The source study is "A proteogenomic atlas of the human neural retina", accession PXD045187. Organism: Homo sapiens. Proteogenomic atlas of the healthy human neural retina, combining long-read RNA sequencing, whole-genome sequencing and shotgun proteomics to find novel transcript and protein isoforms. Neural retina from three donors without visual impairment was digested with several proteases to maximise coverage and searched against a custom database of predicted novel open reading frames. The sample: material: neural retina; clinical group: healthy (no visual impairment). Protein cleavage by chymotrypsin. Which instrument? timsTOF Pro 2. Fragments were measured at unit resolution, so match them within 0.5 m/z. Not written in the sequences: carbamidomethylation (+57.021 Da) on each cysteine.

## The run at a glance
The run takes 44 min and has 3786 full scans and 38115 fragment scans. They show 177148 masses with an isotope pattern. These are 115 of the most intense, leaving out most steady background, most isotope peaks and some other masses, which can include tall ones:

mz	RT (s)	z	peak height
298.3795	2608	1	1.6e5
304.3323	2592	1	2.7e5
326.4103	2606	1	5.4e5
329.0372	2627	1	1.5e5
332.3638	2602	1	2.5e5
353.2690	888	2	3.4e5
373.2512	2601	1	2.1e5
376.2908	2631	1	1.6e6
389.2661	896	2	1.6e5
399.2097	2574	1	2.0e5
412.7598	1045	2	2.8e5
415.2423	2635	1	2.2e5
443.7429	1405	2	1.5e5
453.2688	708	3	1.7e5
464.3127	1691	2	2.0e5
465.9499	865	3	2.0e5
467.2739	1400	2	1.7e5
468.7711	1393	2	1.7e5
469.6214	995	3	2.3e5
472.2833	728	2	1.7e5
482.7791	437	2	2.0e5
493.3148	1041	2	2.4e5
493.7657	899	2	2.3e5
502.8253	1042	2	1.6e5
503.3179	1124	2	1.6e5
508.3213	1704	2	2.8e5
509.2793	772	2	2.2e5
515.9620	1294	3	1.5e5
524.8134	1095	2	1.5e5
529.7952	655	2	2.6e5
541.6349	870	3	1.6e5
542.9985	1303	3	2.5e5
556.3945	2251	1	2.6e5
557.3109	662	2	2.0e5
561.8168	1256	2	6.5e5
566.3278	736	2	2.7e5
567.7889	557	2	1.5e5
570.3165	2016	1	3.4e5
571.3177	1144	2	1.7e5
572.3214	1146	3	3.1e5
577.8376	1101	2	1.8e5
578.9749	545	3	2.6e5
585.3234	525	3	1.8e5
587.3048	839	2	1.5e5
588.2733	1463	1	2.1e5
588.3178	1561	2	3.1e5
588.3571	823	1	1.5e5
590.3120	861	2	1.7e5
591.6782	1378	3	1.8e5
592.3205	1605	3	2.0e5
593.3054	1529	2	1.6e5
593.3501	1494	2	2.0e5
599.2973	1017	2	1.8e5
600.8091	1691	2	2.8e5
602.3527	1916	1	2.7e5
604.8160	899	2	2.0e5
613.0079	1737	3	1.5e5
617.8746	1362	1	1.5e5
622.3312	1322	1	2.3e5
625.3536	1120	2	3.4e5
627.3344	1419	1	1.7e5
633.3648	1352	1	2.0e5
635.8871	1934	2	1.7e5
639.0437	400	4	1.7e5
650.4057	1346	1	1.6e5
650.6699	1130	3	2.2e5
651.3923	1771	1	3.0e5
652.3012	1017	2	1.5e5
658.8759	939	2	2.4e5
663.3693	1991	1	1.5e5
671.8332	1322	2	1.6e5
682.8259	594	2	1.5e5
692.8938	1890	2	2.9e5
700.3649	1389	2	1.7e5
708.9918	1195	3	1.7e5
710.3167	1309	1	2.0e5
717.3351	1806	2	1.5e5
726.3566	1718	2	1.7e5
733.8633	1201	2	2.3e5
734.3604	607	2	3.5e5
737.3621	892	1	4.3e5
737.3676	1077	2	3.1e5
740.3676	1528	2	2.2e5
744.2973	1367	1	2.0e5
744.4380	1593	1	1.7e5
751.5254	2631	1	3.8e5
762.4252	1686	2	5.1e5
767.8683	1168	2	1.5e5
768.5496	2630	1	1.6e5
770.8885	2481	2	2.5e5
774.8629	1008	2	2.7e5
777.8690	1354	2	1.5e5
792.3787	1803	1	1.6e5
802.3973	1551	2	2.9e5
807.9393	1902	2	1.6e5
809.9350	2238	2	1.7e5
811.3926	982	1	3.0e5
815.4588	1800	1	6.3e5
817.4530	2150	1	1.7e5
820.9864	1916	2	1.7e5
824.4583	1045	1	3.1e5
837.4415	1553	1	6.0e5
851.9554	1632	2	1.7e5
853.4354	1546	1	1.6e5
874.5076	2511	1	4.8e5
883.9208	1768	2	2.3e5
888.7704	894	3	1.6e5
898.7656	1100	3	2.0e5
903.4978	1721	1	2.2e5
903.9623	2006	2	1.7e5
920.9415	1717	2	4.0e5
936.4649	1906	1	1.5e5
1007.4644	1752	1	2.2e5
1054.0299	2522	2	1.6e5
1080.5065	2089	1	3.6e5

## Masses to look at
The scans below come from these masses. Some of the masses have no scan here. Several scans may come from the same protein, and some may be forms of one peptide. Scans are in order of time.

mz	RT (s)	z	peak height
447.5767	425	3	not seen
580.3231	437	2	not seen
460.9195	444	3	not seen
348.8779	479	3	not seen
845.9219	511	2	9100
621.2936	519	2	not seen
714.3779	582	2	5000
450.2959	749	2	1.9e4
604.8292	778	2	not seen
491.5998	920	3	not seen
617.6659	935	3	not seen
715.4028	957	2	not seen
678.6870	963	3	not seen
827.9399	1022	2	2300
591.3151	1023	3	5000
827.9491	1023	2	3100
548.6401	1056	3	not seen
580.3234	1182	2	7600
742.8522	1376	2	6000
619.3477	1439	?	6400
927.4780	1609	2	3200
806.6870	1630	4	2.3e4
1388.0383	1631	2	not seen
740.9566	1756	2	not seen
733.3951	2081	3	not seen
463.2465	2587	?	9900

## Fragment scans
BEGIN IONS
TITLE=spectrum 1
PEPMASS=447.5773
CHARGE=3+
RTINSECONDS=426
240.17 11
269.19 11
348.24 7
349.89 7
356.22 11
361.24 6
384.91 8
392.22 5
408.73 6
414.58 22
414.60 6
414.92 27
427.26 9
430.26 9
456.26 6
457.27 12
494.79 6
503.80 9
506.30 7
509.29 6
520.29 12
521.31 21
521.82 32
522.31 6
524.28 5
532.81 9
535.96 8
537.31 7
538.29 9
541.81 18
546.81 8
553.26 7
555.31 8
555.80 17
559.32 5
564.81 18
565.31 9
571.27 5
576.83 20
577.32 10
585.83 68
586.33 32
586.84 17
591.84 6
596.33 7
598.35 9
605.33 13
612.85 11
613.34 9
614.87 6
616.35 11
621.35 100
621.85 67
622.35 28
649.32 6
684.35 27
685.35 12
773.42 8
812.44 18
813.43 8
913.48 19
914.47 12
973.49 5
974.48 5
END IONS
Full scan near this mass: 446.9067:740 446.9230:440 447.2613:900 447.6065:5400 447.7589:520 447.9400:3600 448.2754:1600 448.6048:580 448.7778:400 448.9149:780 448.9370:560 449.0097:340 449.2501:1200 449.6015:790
Hits:
1) VAEKTKEQASHL | 0.99
Protein: Beta-synuclein (SNCB, Q16143)
Interpreted peaks: y11++ at 621.35 | y10++ at 585.83 | y6 at 684.35 | y11+++ at 414.58 | y9++ at 521.31 | y10-H2O++ at 576.83 | y8 at 913.48 | y7 at 812.44 | b11++ at 605.33 | y8++ at 457.27 | y6 13C at 685.35 | y3 at 356.22 | y2 at 269.19 | y5-NH3 at 538.29 | y4 at 427.26 | y7 13C at 813.43 | y5 at 555.31 | b11-H2O++ at 596.33

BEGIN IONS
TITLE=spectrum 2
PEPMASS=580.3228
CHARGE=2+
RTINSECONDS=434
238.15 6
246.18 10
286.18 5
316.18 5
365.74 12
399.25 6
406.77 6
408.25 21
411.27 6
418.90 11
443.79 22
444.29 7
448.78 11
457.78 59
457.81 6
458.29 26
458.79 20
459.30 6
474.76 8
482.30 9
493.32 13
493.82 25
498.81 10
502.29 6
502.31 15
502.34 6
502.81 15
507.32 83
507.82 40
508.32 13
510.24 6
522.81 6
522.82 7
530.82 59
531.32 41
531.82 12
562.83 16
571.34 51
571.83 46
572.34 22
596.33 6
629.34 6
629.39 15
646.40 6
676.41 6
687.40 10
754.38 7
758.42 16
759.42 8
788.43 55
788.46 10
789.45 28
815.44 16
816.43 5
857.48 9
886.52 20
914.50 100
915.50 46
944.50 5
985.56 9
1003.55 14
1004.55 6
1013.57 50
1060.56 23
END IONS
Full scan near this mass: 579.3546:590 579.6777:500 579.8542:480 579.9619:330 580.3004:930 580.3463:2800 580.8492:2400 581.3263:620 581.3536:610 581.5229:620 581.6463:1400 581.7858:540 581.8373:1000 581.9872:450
Hits:
1) VGSKTREGVVQ | 0.99
Protein: Beta-synuclein (SNCB, Q16143)
Interpreted peaks: b9 at 914.50 | b10++ at 507.32 | b9++ at 457.78 | y10++ at 530.82 | y7 at 788.43 | prec-H2O++ at 571.34 | b10 at 1013.57 | b9 13C at 915.50 | y5 at 531.32 | y10 at 1060.56 | b8++ at 408.25 | a9 at 886.52 | b8 at 815.44 | b7 at 758.42 | y9++ at 502.31 | b6 at 629.39 | y9 at 1003.55 | y2 at 246.18 | y6 at 687.40 | y9-H2O or a10 at 985.56 | b7 13C at 759.42 | y9 13C at 1004.55 | b8 13C at 816.43

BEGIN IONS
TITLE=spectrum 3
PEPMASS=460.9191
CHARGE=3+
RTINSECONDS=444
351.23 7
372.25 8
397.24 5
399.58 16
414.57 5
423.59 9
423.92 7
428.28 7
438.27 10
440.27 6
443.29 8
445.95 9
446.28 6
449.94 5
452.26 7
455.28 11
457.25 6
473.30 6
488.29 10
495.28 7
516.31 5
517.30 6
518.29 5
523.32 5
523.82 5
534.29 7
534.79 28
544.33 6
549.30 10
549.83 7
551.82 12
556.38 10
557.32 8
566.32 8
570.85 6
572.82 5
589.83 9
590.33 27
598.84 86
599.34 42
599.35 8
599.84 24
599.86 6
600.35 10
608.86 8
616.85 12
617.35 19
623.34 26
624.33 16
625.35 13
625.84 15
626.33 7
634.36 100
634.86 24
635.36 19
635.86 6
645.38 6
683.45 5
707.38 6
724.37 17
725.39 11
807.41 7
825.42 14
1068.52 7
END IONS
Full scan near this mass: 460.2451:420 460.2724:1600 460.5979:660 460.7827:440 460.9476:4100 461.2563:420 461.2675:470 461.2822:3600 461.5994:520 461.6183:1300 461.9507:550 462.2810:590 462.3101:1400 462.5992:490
Hits:
1) LAKDKTTGQSKGF | 0.99
Protein: Eukaryotic translation initiation factor 3 subunit G (EIF3G, O75821)
Interpreted peaks: y12++ at 634.36 | y11++ at 598.84 | y10++ at 534.79 | y6 at 623.34 | y7 at 724.37 | y8 at 825.42 | prec-H2O+++ at 455.28 | b5 at 556.38 | y5-NH3 at 549.30 | y4 at 438.27 | y12+++ at 423.59 | y11-H2O++ at 589.83 | y5 at 566.32 | y10 at 1068.52 | y8-H2O at 807.41 | y3 at 351.23 | b4 at 428.28 | y7-NH3 at 707.38

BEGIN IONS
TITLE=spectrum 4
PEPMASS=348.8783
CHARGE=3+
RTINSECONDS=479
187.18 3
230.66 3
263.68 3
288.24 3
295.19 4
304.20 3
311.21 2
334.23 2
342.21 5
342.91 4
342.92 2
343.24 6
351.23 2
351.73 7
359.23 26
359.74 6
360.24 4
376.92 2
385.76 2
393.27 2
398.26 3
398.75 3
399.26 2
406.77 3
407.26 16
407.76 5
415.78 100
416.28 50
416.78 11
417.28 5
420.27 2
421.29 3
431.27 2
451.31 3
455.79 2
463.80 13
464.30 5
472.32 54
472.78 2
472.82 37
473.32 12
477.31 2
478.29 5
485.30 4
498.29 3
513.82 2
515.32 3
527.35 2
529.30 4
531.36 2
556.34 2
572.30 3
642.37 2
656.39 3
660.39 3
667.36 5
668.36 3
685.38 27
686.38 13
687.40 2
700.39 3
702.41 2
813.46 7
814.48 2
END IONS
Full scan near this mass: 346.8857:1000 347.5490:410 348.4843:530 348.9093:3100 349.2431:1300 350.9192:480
Hits:
1) TLKERERL | 0.90
Protein: Septin-2 (SEPTIN2, Q15019)
Interpreted peaks: y6++ at 415.78 | b4 or y7++ at 472.32 | y5-NH3 at 685.38 | y5-NH3 13C at 686.38 | y5++ at 351.73 | a2 at 187.18 | y2 at 288.24 | y5 at 702.41

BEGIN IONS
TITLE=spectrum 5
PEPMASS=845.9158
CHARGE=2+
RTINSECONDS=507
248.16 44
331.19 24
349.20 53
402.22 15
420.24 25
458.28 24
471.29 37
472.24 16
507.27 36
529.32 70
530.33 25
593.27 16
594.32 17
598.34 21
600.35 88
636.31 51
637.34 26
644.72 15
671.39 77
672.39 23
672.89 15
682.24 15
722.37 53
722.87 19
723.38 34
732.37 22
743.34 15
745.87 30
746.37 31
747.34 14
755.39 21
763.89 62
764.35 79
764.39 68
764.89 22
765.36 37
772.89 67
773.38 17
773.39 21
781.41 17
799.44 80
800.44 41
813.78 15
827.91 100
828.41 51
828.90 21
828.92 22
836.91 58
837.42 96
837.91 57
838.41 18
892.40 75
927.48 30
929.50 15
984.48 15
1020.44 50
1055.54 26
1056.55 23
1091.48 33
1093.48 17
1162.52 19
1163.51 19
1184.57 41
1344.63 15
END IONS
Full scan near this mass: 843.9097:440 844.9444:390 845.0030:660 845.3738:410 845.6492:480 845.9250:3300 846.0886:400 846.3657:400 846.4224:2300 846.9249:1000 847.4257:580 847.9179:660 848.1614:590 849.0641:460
Hits:
1) TVKEAAAQQQESATTQ | 0.99
Protein: Rhodopsin (RHO, P08100)
Interpreted peaks: b6 at 600.35 | b8 at 799.44 | y7 at 764.35 | b7 at 671.39 | y8 at 892.40 | b5 at 529.32 | b15++ at 772.89 | prec-H2O++ at 836.91 | y3 at 349.20 | b14++ at 722.37 | y6 at 636.31 | y9 at 1020.44 | y2 at 248.16 | b8 13C at 800.44 | b11 at 1184.57 | y5 at 507.27 | y10 at 1091.48 | b9 at 927.48 | y14++ at 745.87 | y6 13C at 637.34 | b10 at 1055.54 | b5 13C at 530.33 | y4 at 420.24 | y3-H2O at 331.19 | b4 at 458.28 | b7 13C at 672.39 | y11 at 1162.52 | b8-H2O at 781.41 | y13-H2O at 1344.63 | y4-H2O at 402.22

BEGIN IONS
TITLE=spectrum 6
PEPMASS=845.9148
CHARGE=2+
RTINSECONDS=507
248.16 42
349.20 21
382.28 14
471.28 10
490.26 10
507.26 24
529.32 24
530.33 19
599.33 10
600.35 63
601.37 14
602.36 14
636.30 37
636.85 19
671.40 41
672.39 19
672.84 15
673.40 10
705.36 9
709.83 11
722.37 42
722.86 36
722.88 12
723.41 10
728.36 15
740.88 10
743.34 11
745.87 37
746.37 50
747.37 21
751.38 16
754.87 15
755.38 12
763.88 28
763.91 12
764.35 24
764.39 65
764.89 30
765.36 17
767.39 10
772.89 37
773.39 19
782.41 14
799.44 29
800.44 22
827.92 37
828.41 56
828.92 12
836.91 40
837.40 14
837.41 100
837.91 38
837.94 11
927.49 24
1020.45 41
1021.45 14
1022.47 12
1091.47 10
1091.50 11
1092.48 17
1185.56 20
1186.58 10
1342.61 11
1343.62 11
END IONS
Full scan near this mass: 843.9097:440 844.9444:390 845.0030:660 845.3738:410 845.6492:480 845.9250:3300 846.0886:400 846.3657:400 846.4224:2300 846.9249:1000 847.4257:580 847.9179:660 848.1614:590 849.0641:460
The same precursor as scan 5 and at about the same time. Recurring here: that scan's y2, y3, y5, y6, y7, y9, y10 and y14++.
Hits:
1) TVKEAAAQQQESATTQ | 0.99
Protein: Rhodopsin (RHO, P08100)
Interpreted peaks: y7 at 764.39 | b6 at 600.35 | y2 at 248.16 | b14++ at 722.37 | b7 at 671.40 | y9 at 1020.45 | prec-H2O++ at 836.91 | y6 at 636.30 | y14++ at 745.87 | b15++ at 772.89 | b8 at 799.44 | b5 at 529.32 | y5 at 507.26 | b9 at 927.49 | y3 at 349.20 | b7 13C at 672.39 | y9 13C at 1021.45 | b6 13C at 601.37 | b8-NH3 at 782.41 | y10 at 1091.50 | b13 at 1342.61 | b13 13C at 1343.62 | y5-NH3 at 490.26

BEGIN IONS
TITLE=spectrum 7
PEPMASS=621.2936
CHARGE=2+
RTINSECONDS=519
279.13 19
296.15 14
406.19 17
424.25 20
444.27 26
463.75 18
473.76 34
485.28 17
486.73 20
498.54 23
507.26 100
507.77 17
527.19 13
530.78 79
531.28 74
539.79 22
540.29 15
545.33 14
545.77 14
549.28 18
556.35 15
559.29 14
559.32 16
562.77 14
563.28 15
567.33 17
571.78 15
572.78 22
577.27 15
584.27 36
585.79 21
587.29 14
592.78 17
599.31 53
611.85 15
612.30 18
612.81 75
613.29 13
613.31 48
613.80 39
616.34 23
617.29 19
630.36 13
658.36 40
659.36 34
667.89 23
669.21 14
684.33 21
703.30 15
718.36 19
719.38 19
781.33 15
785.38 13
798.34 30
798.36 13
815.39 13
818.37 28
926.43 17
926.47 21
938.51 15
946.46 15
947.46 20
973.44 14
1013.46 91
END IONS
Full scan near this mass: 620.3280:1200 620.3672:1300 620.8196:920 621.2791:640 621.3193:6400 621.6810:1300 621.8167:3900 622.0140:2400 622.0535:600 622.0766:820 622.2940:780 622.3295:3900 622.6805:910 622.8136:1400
Hits:
1) VESKDVCKNY | 0.99
Protein: Albumin (ALB, P02768)
Interpreted peaks: y8++ at 507.26 | y8 at 1013.46 | b9++ at 530.78 | b6 at 658.36 | y4 at 584.27 | b8++ at 473.76 | y6 at 798.34 | b7 at 818.37 | b4 at 444.27 | y7 at 926.47 | y3 at 424.25 | y2-NH3 at 279.13 | prec-H2O++ at 612.30 | y7++ at 463.75 | y3-H2O at 406.19 | b5 at 559.32 | y6-NH3 at 781.33 | b8 at 946.46 | y9++ at 571.78 | y2 at 296.15

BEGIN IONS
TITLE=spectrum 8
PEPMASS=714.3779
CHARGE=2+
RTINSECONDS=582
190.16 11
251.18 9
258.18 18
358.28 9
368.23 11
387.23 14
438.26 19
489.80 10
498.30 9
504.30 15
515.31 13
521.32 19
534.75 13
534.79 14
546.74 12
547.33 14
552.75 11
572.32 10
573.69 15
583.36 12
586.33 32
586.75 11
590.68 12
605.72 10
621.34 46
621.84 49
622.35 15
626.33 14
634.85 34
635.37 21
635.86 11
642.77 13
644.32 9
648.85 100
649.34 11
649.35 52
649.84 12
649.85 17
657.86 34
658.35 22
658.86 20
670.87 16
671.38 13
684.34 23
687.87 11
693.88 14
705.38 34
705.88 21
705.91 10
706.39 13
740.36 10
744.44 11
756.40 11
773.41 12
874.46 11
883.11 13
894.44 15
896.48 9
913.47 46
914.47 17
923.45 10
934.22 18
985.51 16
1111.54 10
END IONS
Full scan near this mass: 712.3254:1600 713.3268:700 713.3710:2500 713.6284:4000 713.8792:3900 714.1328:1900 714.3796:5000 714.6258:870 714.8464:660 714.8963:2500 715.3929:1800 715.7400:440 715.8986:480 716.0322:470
Relative to scan 1, this peptide measures about 87.03 Da heavier. The peaks in common include scan 1's y6, y8, y9++ and y11++. Moved by the same mass, divided by the ion's charge: scan 1's b11++ to 648.85 (b12++ here).
Hits:
1) SVAEKTKEQASHL | 0.99
Protein: Beta-synuclein (SNCB, Q16143)
Interpreted peaks: b12++ at 648.85 | y11++ at 621.34 | y8 at 913.47 | prec-H2O++ at 705.38 | y6 at 684.34 | y9++ at 521.32 | b3 at 258.18 | y8 13C at 914.47 | y12++ at 670.87 | b4 at 387.23 | b5 at 515.31 | b7 at 744.44 | y2-H2O at 251.18 | b5-NH3 at 498.30 | y8-NH3 at 896.48

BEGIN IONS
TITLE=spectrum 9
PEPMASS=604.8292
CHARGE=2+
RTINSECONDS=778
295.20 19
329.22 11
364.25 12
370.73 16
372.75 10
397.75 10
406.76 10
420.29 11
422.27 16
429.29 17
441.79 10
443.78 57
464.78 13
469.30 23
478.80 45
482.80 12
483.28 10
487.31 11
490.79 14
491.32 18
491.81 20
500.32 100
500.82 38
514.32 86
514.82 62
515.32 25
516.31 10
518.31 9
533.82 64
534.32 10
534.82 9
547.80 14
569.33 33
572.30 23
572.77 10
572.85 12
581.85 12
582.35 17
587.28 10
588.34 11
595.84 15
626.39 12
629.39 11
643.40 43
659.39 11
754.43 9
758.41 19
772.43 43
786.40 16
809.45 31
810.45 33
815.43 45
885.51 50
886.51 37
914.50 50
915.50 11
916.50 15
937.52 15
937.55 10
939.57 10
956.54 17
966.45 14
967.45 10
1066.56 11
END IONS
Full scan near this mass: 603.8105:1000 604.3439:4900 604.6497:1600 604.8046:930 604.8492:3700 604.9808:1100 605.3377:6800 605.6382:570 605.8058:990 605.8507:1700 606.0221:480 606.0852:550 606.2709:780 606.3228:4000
Hits:
1) AAEKTKEGVLY | 0.99
Protein: Beta-synuclein (SNCB, Q16143)
Interpreted peaks: b10++ at 514.32 | y9++ at 533.82 | b9 at 914.50 | b8 at 815.43 | y10++ at 569.33 | y7 at 809.45 | y8++ at 469.30 | b7 at 758.41 | y2 at 295.20 | prec-H2O++ at 595.84 | y8 at 937.52 | y9 at 1066.56 | b9 13C at 915.50 | b6 at 629.39 | b5-H2O at 483.28

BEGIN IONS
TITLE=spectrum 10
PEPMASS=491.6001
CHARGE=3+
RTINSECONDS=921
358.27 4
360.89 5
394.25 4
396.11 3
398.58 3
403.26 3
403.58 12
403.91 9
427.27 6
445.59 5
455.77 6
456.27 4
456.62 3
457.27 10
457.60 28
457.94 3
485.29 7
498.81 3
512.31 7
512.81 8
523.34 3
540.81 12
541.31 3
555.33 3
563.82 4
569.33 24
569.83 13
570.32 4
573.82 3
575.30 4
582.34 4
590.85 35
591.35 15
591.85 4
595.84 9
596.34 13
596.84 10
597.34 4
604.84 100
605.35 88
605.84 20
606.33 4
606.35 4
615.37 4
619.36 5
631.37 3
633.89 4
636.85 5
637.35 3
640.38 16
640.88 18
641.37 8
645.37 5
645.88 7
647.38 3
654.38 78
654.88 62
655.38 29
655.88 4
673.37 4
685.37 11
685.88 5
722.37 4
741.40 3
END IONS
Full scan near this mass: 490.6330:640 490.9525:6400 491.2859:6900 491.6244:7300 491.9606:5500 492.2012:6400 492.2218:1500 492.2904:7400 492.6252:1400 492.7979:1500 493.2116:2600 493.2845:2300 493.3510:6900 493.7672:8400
Hits:
1) KTKEQASHLGGAVF | 0.99
Protein: Beta-synuclein (SNCB, Q16143)
Interpreted peaks: b12++ at 604.84 | b13++ at 654.38 | b11++ at 569.33 | b10++ at 540.81 | b12-H2O++ at 595.84 | b3 at 358.27 | b5 at 615.37

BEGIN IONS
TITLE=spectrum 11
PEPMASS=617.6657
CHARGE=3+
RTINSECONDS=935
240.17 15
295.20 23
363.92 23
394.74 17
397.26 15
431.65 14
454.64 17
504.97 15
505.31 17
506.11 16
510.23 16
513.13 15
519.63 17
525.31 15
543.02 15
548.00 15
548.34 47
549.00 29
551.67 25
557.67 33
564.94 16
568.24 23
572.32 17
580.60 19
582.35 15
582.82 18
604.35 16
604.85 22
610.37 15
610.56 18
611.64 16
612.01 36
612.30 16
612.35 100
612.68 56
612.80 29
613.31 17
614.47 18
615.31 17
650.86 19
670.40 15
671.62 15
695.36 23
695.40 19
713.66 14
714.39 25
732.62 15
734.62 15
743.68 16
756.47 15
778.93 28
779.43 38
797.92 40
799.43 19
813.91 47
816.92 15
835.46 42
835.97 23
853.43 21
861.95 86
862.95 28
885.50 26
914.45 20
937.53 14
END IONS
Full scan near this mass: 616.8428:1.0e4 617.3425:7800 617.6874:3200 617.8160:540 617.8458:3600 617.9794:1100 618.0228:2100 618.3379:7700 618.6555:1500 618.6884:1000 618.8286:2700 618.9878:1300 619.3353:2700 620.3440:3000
Compared with scan 9, the neutral mass is about 642.33 Da heavier. Shared peaks include that scan's y2 and y8. Moved by the same mass, divided by the ion's charge: scan 9's b10++ to 835.46 (b16++ here).
Hits:
1) KQGVTEAAEKTKEGVLY | 0.99
Protein: Beta-synuclein (SNCB, Q16143)
Interpreted peaks: y16++ at 861.95 | b16++ at 835.46 | y15++ at 797.92 | prec-H2O+++ at 612.01 | b16+++ at 557.67 | b15++ at 778.93 | b7 at 714.39 | y2 at 295.20 | y11++ at 604.85 | b9 at 914.45 | b11++ at 572.32 | b2-NH3 at 240.17 | y8 at 937.53

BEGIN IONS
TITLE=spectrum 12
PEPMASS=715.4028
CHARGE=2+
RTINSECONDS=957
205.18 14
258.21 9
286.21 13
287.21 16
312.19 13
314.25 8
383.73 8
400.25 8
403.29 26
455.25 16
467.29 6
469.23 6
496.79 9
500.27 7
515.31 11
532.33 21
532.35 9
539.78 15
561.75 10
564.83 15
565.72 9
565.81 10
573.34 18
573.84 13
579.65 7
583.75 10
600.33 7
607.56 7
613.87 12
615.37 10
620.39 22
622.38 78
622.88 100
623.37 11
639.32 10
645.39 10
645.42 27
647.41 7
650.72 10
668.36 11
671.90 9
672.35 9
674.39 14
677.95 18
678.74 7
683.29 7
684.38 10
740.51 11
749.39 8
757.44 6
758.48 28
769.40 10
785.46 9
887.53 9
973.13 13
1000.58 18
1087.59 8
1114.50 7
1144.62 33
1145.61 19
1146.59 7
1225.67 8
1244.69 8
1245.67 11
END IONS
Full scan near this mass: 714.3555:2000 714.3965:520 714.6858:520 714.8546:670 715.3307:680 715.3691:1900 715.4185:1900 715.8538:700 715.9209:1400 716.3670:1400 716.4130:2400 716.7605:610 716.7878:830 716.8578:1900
Hits:
1) SVVGSNQLIEAKGK | 0.99
Protein: Septin-2 (SEPTIN2, Q15019)
Interpreted peaks: y12++ at 622.38 | y11 at 1144.62 | y7 at 758.48 | y6 at 645.42 | y4 at 403.29 | y5 at 532.33 | y11 13C at 1145.61 | y9 at 1000.58 | b3 at 286.21 | y5-NH3 at 515.31 | y7-H2O at 740.51 | b8 at 785.46 | a3 at 258.21 | y13++ at 671.90 | b7 at 672.35 | y12-H2O at 1225.67 | y10 at 1087.59 | y3-H2O at 314.25 | a8 at 757.44

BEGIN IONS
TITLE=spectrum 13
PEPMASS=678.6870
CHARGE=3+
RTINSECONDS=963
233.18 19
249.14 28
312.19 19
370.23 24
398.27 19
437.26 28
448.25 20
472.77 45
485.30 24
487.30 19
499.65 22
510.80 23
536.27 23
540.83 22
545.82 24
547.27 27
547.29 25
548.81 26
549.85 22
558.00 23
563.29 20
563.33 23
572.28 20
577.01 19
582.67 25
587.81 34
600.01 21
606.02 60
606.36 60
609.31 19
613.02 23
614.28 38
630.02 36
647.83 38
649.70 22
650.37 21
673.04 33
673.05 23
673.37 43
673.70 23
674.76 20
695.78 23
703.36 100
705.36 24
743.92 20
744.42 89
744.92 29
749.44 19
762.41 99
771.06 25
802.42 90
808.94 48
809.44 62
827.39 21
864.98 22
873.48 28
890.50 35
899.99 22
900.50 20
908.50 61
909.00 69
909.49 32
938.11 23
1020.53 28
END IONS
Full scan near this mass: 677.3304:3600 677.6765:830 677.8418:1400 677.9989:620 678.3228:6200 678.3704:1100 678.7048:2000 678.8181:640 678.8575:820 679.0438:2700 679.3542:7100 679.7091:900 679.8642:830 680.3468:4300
Hits:
1) SMAKEGVVAAAEKTKQGVTE | 0.99
Protein: Beta-synuclein (SNCB, Q16143)
Interpreted peaks: b7 at 703.36 | y7 at 762.41 | b8 at 802.42 | y15++ at 744.42 | y18++ at 908.50 | y18+++ at 606.02 | y16++ at 808.94 | b10++ at 472.77 | b19+++ at 630.02 | y8 at 890.50 | prec-H2O+++ at 673.04 | y2 at 249.14 | b9++ at 437.26 | b5 at 547.27 | y17+++ at 582.67 | y10++ at 545.82

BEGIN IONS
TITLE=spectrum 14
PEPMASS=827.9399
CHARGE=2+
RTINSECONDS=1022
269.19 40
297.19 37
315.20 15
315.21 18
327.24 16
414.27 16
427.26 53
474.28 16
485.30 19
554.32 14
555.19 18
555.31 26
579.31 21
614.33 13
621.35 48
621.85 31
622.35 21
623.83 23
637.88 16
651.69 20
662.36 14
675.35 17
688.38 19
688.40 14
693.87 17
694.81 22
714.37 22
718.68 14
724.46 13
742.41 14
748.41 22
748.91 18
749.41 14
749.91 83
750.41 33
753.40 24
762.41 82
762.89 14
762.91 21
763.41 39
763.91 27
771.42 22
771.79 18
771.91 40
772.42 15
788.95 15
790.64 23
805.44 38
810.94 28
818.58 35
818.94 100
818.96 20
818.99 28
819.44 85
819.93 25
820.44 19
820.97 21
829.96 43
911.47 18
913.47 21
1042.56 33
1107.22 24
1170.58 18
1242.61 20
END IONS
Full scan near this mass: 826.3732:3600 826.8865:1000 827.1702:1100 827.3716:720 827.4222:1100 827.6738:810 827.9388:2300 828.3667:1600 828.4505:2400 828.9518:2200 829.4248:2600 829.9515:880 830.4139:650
Relative to scan 8, the neutral mass is about 227.12 Da heavier. Shared peaks include that scan's y8 and y11++. Shifted by that mass, divided by the ion's charge: that scan's b3 to 485.30 (b6 here), b4 to 614.33 (b7 here), b5 to 742.41 (b8 here), b12++ to 762.41 (b15++ here).
Hits:
1) GVASVAEKTKEQASHL | 0.99
Protein: Beta-synuclein (SNCB, Q16143)
Interpreted peaks: prec-H2O++ at 818.94 | y14++ at 749.91 | b15++ at 762.41 | y4 at 427.26 | y11++ at 621.35 | y2 at 269.19 | b4-H2O at 297.19 | y5 at 555.31 | y13++ or a8 at 714.37 | y8 at 913.47 | b6 at 485.30 | b4 at 315.21 | y10 at 1170.58 | b5 at 414.27 | b8 at 742.41 | b7 at 614.33 | b8-H2O at 724.46

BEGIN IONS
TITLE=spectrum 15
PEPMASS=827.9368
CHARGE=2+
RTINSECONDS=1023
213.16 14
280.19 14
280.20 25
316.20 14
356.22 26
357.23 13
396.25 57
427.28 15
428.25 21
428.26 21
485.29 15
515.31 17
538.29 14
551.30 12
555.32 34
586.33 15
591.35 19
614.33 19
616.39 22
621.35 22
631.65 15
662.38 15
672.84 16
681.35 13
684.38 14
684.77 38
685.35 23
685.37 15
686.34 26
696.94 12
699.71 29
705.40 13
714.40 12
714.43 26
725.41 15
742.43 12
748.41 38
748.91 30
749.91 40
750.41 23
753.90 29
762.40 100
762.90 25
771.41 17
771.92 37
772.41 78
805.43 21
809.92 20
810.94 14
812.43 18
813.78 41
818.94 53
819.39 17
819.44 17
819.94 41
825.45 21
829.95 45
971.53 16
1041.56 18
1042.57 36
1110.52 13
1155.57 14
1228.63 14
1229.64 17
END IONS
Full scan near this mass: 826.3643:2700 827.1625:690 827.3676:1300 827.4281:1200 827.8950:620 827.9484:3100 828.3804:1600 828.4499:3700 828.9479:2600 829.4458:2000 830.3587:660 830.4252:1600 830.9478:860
Same precursor as scan 14 and at about the same time. The peaks in common include that scan's b6, b7, b8, b15++, y4, y5, y11++ and y14++.
Hits:
1) GVASVAEKTKEQASHL | 0.99
Protein: Beta-synuclein (SNCB, Q16143)
Interpreted peaks: b15++ at 762.40 | b5-H2O at 396.25 | prec-H2O++ at 818.94 | y14++ at 749.91 | y5 at 555.32 | y3 at 356.22 | y11++ at 621.35 | b9-H2O at 825.45 | b7 at 614.33 | y7 at 812.43 | y9 at 1041.56 | b10 at 971.53 | y4 at 427.28 | b6 at 485.29 | b8-NH3 at 725.41 | y5-NH3 at 538.29 | y6 at 684.38 | b12 at 1228.63 | b8 at 742.43 | y13++ or a8 at 714.40

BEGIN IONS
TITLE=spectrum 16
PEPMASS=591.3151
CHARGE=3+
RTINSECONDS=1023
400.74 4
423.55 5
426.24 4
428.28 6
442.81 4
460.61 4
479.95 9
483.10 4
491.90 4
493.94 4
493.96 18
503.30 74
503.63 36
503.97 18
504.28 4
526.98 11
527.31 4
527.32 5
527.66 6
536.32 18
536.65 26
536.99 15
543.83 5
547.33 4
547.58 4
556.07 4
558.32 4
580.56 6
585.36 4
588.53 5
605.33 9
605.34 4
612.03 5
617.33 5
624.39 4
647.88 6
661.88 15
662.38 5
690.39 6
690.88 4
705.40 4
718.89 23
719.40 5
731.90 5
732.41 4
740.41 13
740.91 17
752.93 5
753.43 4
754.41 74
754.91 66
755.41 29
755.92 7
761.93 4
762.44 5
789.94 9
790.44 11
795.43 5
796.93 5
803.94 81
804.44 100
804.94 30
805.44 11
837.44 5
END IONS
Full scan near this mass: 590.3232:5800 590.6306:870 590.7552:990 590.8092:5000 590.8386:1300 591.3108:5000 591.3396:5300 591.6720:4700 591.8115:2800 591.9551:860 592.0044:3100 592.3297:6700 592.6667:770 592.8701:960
Compared with scan 10, the neutral mass is about 299.15 Da heavier. Moved by the same mass, divided by the ion's charge: scan 10's b11++ to 718.89 (b14++ here), b12++ to 754.41 (b15++ here), b13++ to 803.94 (b16++ here).
Hits:
1) VAEKTKEQASHLGGAVF | 0.99
Protein: Beta-synuclein (SNCB, Q16143)
Interpreted peaks: b16++ at 803.94 | b15++ at 754.41 | b15+++ at 503.30 | b14++ at 718.89 | y10++ at 493.96 | b10++ at 536.99 | b12++ at 661.88 | b11++ at 605.33 | b4 at 428.28

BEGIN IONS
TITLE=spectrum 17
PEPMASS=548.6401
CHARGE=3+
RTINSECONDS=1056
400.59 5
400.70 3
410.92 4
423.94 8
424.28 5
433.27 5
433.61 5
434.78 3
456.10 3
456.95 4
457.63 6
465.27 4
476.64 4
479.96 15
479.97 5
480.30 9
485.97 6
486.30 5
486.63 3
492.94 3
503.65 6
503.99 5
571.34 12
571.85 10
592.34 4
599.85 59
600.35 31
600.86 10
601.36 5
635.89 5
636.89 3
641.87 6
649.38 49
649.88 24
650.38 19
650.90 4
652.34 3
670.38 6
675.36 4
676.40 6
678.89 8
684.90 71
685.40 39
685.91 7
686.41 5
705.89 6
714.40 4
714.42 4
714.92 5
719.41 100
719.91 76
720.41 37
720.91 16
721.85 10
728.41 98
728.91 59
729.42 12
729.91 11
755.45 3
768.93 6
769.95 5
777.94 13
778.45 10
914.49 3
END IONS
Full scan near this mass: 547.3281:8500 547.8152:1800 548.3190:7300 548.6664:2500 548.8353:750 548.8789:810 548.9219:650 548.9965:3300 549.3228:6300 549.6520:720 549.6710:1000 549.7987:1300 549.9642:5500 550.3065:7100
Hits:
1) VGSKTREGVVQGVASVA | 0.99
Protein: Beta-synuclein (SNCB, Q16143)
Interpreted peaks: b15-H2O++ at 719.41 | b15++ at 728.41 | b14++ at 684.90 | b12++ at 599.85 | b13++ at 649.38 | b16++ at 777.94 | b11++ at 571.34 | b9 at 914.49

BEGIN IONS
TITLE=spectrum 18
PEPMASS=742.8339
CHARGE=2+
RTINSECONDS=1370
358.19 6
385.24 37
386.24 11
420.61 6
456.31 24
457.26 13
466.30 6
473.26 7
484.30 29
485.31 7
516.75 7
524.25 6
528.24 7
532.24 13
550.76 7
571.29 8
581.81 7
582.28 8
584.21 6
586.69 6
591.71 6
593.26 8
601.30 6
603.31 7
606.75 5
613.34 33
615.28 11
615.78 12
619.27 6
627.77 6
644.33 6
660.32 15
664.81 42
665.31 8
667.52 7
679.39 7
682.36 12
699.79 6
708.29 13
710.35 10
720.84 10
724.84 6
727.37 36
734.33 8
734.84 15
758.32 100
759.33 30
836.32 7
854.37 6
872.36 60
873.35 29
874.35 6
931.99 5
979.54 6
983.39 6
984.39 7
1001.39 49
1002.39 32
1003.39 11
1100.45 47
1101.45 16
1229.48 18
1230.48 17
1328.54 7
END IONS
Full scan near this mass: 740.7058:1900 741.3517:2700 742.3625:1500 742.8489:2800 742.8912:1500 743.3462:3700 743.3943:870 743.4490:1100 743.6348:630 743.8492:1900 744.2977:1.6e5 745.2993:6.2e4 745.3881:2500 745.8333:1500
Hits:
1) GVVEVENPEHNDF | 0.99
Protein: Septin-2 (SEPTIN2, Q15019)
Interpreted peaks: y6 at 758.32 | y7 at 872.36 | y8 at 1001.39 | y9 at 1100.45 | y11++ at 664.81 | b4 at 385.24 | b7 at 727.37 | b6 at 613.34 | y8 13C at 1002.39 | y6 13C at 759.33 | b5 at 484.30 | y7 13C at 873.35 | a5 at 456.31 | y10 at 1229.48 | y10 13C at 1230.48 | y9 13C at 1101.45 | b12++ at 660.32 | y4 at 532.24 | y10++ at 615.28 | b4 13C at 386.24 | b7-NH3 at 710.35 | y8-NH3 at 984.39 | y9++ at 550.76 | y11 at 1328.54 | b5 13C at 485.31 | y8-H2O at 983.39 | b5-H2O at 466.30 | y5-NH3 at 644.33 | y7-H2O at 854.37

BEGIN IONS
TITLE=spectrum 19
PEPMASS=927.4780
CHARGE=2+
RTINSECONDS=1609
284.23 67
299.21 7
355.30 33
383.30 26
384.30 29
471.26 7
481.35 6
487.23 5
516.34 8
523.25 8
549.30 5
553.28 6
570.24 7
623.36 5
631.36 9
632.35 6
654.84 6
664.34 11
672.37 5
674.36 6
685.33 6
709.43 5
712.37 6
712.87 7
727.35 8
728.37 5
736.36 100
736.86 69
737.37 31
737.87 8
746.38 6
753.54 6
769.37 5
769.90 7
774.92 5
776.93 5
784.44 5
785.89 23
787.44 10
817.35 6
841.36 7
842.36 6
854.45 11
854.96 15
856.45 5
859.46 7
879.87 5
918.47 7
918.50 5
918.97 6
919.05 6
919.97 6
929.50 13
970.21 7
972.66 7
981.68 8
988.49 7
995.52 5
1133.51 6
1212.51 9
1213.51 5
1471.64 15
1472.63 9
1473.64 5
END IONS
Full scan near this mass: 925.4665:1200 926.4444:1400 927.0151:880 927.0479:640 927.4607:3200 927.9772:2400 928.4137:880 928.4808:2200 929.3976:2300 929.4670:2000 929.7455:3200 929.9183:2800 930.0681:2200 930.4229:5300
Hits:
1) VALVPQEEELDDQKIQ | 0.99
Protein: X-ray repair cross-complementing protein 6 (XRCC6, P12956)
Interpreted peaks: y12++ at 736.36 | b3 at 284.23 | a4 at 355.30 | b4 at 383.30 | y13++ at 785.89 | y12 at 1471.64 | b15++ at 854.45 | y12 13C at 1472.63 | y5 at 631.36 | y12-H2O++ at 727.35 | y4 at 516.34 | y7 at 859.46 | prec-H2O++ at 918.47 | y8 at 988.49 | y7-H2O at 841.36 | y6 at 746.38 | a7 at 709.43 | b9 at 995.52

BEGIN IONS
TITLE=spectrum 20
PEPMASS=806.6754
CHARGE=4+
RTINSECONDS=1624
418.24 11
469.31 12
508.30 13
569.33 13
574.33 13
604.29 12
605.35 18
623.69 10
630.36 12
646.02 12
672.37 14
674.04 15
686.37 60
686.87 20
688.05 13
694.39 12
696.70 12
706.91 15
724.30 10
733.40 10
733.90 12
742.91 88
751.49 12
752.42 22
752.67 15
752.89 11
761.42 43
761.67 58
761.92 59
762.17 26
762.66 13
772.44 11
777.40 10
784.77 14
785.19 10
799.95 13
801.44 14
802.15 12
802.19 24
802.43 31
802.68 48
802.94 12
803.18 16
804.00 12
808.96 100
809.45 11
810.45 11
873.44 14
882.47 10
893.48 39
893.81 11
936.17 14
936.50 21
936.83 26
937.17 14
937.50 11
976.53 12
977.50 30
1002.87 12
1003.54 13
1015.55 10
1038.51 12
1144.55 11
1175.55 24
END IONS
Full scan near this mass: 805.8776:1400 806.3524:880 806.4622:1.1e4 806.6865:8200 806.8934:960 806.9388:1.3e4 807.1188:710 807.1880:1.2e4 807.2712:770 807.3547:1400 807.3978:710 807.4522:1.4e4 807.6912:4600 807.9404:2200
Hits:
1) SMAKEGVVAAAEKTKQGVTEAAEKTKEGVLY | 0.99
Protein: Beta-synuclein (SNCB, Q16143)
Interpreted peaks: b18++ at 893.48 | b9 at 873.44 | b11++ at 508.30 | y18++ at 976.53 | b6 at 604.29 | b15++ at 751.49 | b12 at 1144.55 | y7 at 809.45 | b4 at 418.24 | b11 at 1015.55

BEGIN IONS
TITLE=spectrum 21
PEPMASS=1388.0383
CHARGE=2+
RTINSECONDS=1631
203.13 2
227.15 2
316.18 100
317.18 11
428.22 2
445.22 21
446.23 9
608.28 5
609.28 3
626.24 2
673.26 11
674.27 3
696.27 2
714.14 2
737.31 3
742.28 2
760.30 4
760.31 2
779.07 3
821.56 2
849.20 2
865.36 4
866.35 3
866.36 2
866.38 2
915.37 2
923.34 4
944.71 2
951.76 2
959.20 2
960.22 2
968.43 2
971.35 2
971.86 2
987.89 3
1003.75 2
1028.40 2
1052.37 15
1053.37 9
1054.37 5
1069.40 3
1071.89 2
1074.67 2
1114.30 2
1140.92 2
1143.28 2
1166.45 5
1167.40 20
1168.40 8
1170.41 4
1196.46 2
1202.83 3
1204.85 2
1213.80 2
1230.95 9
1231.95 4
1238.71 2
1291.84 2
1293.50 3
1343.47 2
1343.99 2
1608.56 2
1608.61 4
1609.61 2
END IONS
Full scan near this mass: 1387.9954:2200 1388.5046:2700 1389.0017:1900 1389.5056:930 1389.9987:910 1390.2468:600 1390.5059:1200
Hits:
1) MEPEGESYEDPPQEEYQEYEPEA | 0.99
Protein: Beta-synuclein (SNCB, Q16143)
Interpreted peaks: y3 at 316.18 | y4 at 445.22 | b10 at 1167.40 | b9 at 1052.37 | b6 at 673.26 | b9 13C at 1053.37 | y4 13C at 446.23 | b10 13C at 1168.40 | y5 at 608.28 | b7 at 760.30 | y7 at 865.36 | b8 at 923.34 | y13 at 1608.61 | y6 at 737.31 | b6 13C at 674.27 | y5 13C at 609.28 | y7 13C at 866.35 | y4-NH3 at 428.22 | b7-H2O at 742.28 | b12-H2O at 1343.47 | y13 13C at 1609.61 | y8 at 1028.40

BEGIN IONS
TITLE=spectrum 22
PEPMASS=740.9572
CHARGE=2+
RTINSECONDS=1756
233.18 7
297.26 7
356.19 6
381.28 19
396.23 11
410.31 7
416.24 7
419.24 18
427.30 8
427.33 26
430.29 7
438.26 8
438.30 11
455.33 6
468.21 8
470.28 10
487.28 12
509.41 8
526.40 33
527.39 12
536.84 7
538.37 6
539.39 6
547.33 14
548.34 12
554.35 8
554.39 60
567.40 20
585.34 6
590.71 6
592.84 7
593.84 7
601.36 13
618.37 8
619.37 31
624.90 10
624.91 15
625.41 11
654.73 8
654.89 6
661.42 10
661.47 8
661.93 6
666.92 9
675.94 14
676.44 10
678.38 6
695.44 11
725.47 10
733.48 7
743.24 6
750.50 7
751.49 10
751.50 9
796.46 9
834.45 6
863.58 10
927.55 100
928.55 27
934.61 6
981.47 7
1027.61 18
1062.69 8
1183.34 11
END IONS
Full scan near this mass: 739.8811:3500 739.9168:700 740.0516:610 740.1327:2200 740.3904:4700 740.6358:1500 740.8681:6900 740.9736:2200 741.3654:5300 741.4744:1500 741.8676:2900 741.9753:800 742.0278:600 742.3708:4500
Hits:
1) KVNIVPVIAKADTL | 0.99
Protein: Septin-2 (SEPTIN2, Q15019)
Interpreted peaks: y9 at 927.55 | b5 at 554.39 | a5 at 526.40 | y9 13C at 928.55 | a4 at 427.33 | b11++ at 567.40 | y4 at 419.24 | b12++ at 624.91 | y5 at 547.33 | y6-NH3 at 601.36 | b4-NH3 at 438.30 | b8 at 863.58 | b10 at 1062.69 | y6 at 618.37 | b7-NH3 at 733.48 | b7 at 750.50 | y2 at 233.18 | b4 at 455.33 | b9 at 934.61

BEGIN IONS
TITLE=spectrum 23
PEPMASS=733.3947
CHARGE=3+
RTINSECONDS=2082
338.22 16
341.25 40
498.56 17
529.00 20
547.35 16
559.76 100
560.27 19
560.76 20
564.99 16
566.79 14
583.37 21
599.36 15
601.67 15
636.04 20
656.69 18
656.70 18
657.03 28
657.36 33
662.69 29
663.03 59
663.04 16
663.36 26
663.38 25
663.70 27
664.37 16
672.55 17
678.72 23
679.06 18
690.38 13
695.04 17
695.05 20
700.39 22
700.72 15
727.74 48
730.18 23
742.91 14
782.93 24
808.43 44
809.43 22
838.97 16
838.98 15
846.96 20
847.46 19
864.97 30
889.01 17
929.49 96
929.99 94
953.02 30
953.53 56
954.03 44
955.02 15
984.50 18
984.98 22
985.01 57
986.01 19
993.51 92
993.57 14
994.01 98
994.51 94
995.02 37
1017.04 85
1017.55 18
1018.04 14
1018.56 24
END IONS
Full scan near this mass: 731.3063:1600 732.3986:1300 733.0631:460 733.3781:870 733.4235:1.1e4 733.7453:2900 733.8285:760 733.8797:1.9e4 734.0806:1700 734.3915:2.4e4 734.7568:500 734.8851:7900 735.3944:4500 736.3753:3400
Hits:
1) VLQELDNPGAKRILELDQF | 0.90
Protein: X-ray repair cross-complementing protein 6 (XRCC6, P12956)
Interpreted peaks: b15+++ at 559.76 | y17++ at 994.01 | y16++ at 929.49 | b18++ at 1017.04 | y17+++ at 663.03 | prec-H2O+++ at 727.74 | y14++ at 808.43 | b3 at 341.25 | y15++ at 864.97 | b17++ at 953.02 | b5 or b11++ at 583.37 | b15++ at 838.97

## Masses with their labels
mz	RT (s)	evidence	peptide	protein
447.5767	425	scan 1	VAEKTKEQASHL	SNCB
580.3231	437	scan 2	VGSKTREGVVQ	SNCB
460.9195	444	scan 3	LAKDKTTGQSKGF	EIF3G
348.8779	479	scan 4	TLKERERL	SEPTIN2
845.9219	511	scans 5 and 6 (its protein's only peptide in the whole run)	TVKEAAAQQQESATTQ	RHO (rests on one peptide)
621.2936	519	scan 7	VESKDVCKNY	ALB
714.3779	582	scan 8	SVAEKTKEQASHL	SNCB
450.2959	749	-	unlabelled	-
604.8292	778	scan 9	AAEKTKEGVLY	SNCB
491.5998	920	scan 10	KTKEQASHLGGAVF	SNCB
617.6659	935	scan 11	KQGVTEAAEKTKEGVLY	SNCB
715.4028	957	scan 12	SVVGSNQLIEAKGK	SEPTIN2
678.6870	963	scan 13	SMAKEGVVAAAEKTKQGVTE	SNCB
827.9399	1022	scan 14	GVASVAEKTKEQASHL	SNCB
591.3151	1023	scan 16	VAEKTKEQASHLGGAVF	SNCB
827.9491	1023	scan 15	GVASVAEKTKEQASHL	SNCB
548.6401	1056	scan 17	VGSKTREGVVQGVASVA	SNCB
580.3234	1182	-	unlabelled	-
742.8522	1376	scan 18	GVVEVENPEHNDF	SEPTIN2
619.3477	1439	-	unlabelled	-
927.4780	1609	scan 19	VALVPQEEELDDQKIQ	XRCC6
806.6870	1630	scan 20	SMAKEGVVAAAEKTKQGVTEAAEKTKEGVLY	SNCB
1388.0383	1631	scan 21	MEPEGESYEDPPQEEYQEYEPEA	SNCB
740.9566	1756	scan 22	KVNIVPVIAKADTL	SEPTIN2
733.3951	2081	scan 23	VLQELDNPGAKRILELDQF	XRCC6
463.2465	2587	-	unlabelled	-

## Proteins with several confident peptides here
- Scans 1, 2, 8, 9, 10, 11, 13, 14, 15, 16, 17, 20 and 21: 12 peptides of Beta-synuclein (SNCB, Q16143). These scans cover residues 9-71 and 112-134 of its 134 residues.
- Scans 4, 12, 18 and 22: 4 peptides of Septin-2 (SEPTIN2, Q15019). These scans cover residues 174-195, 238-251 and 261-273 of its 361 residues.
- Scans 19 and 23: 2 peptides of X-ray repair cross-complementing protein 6 (XRCC6, P12956). These scans cover residues 104-122 and 411-426 of its 609 residues.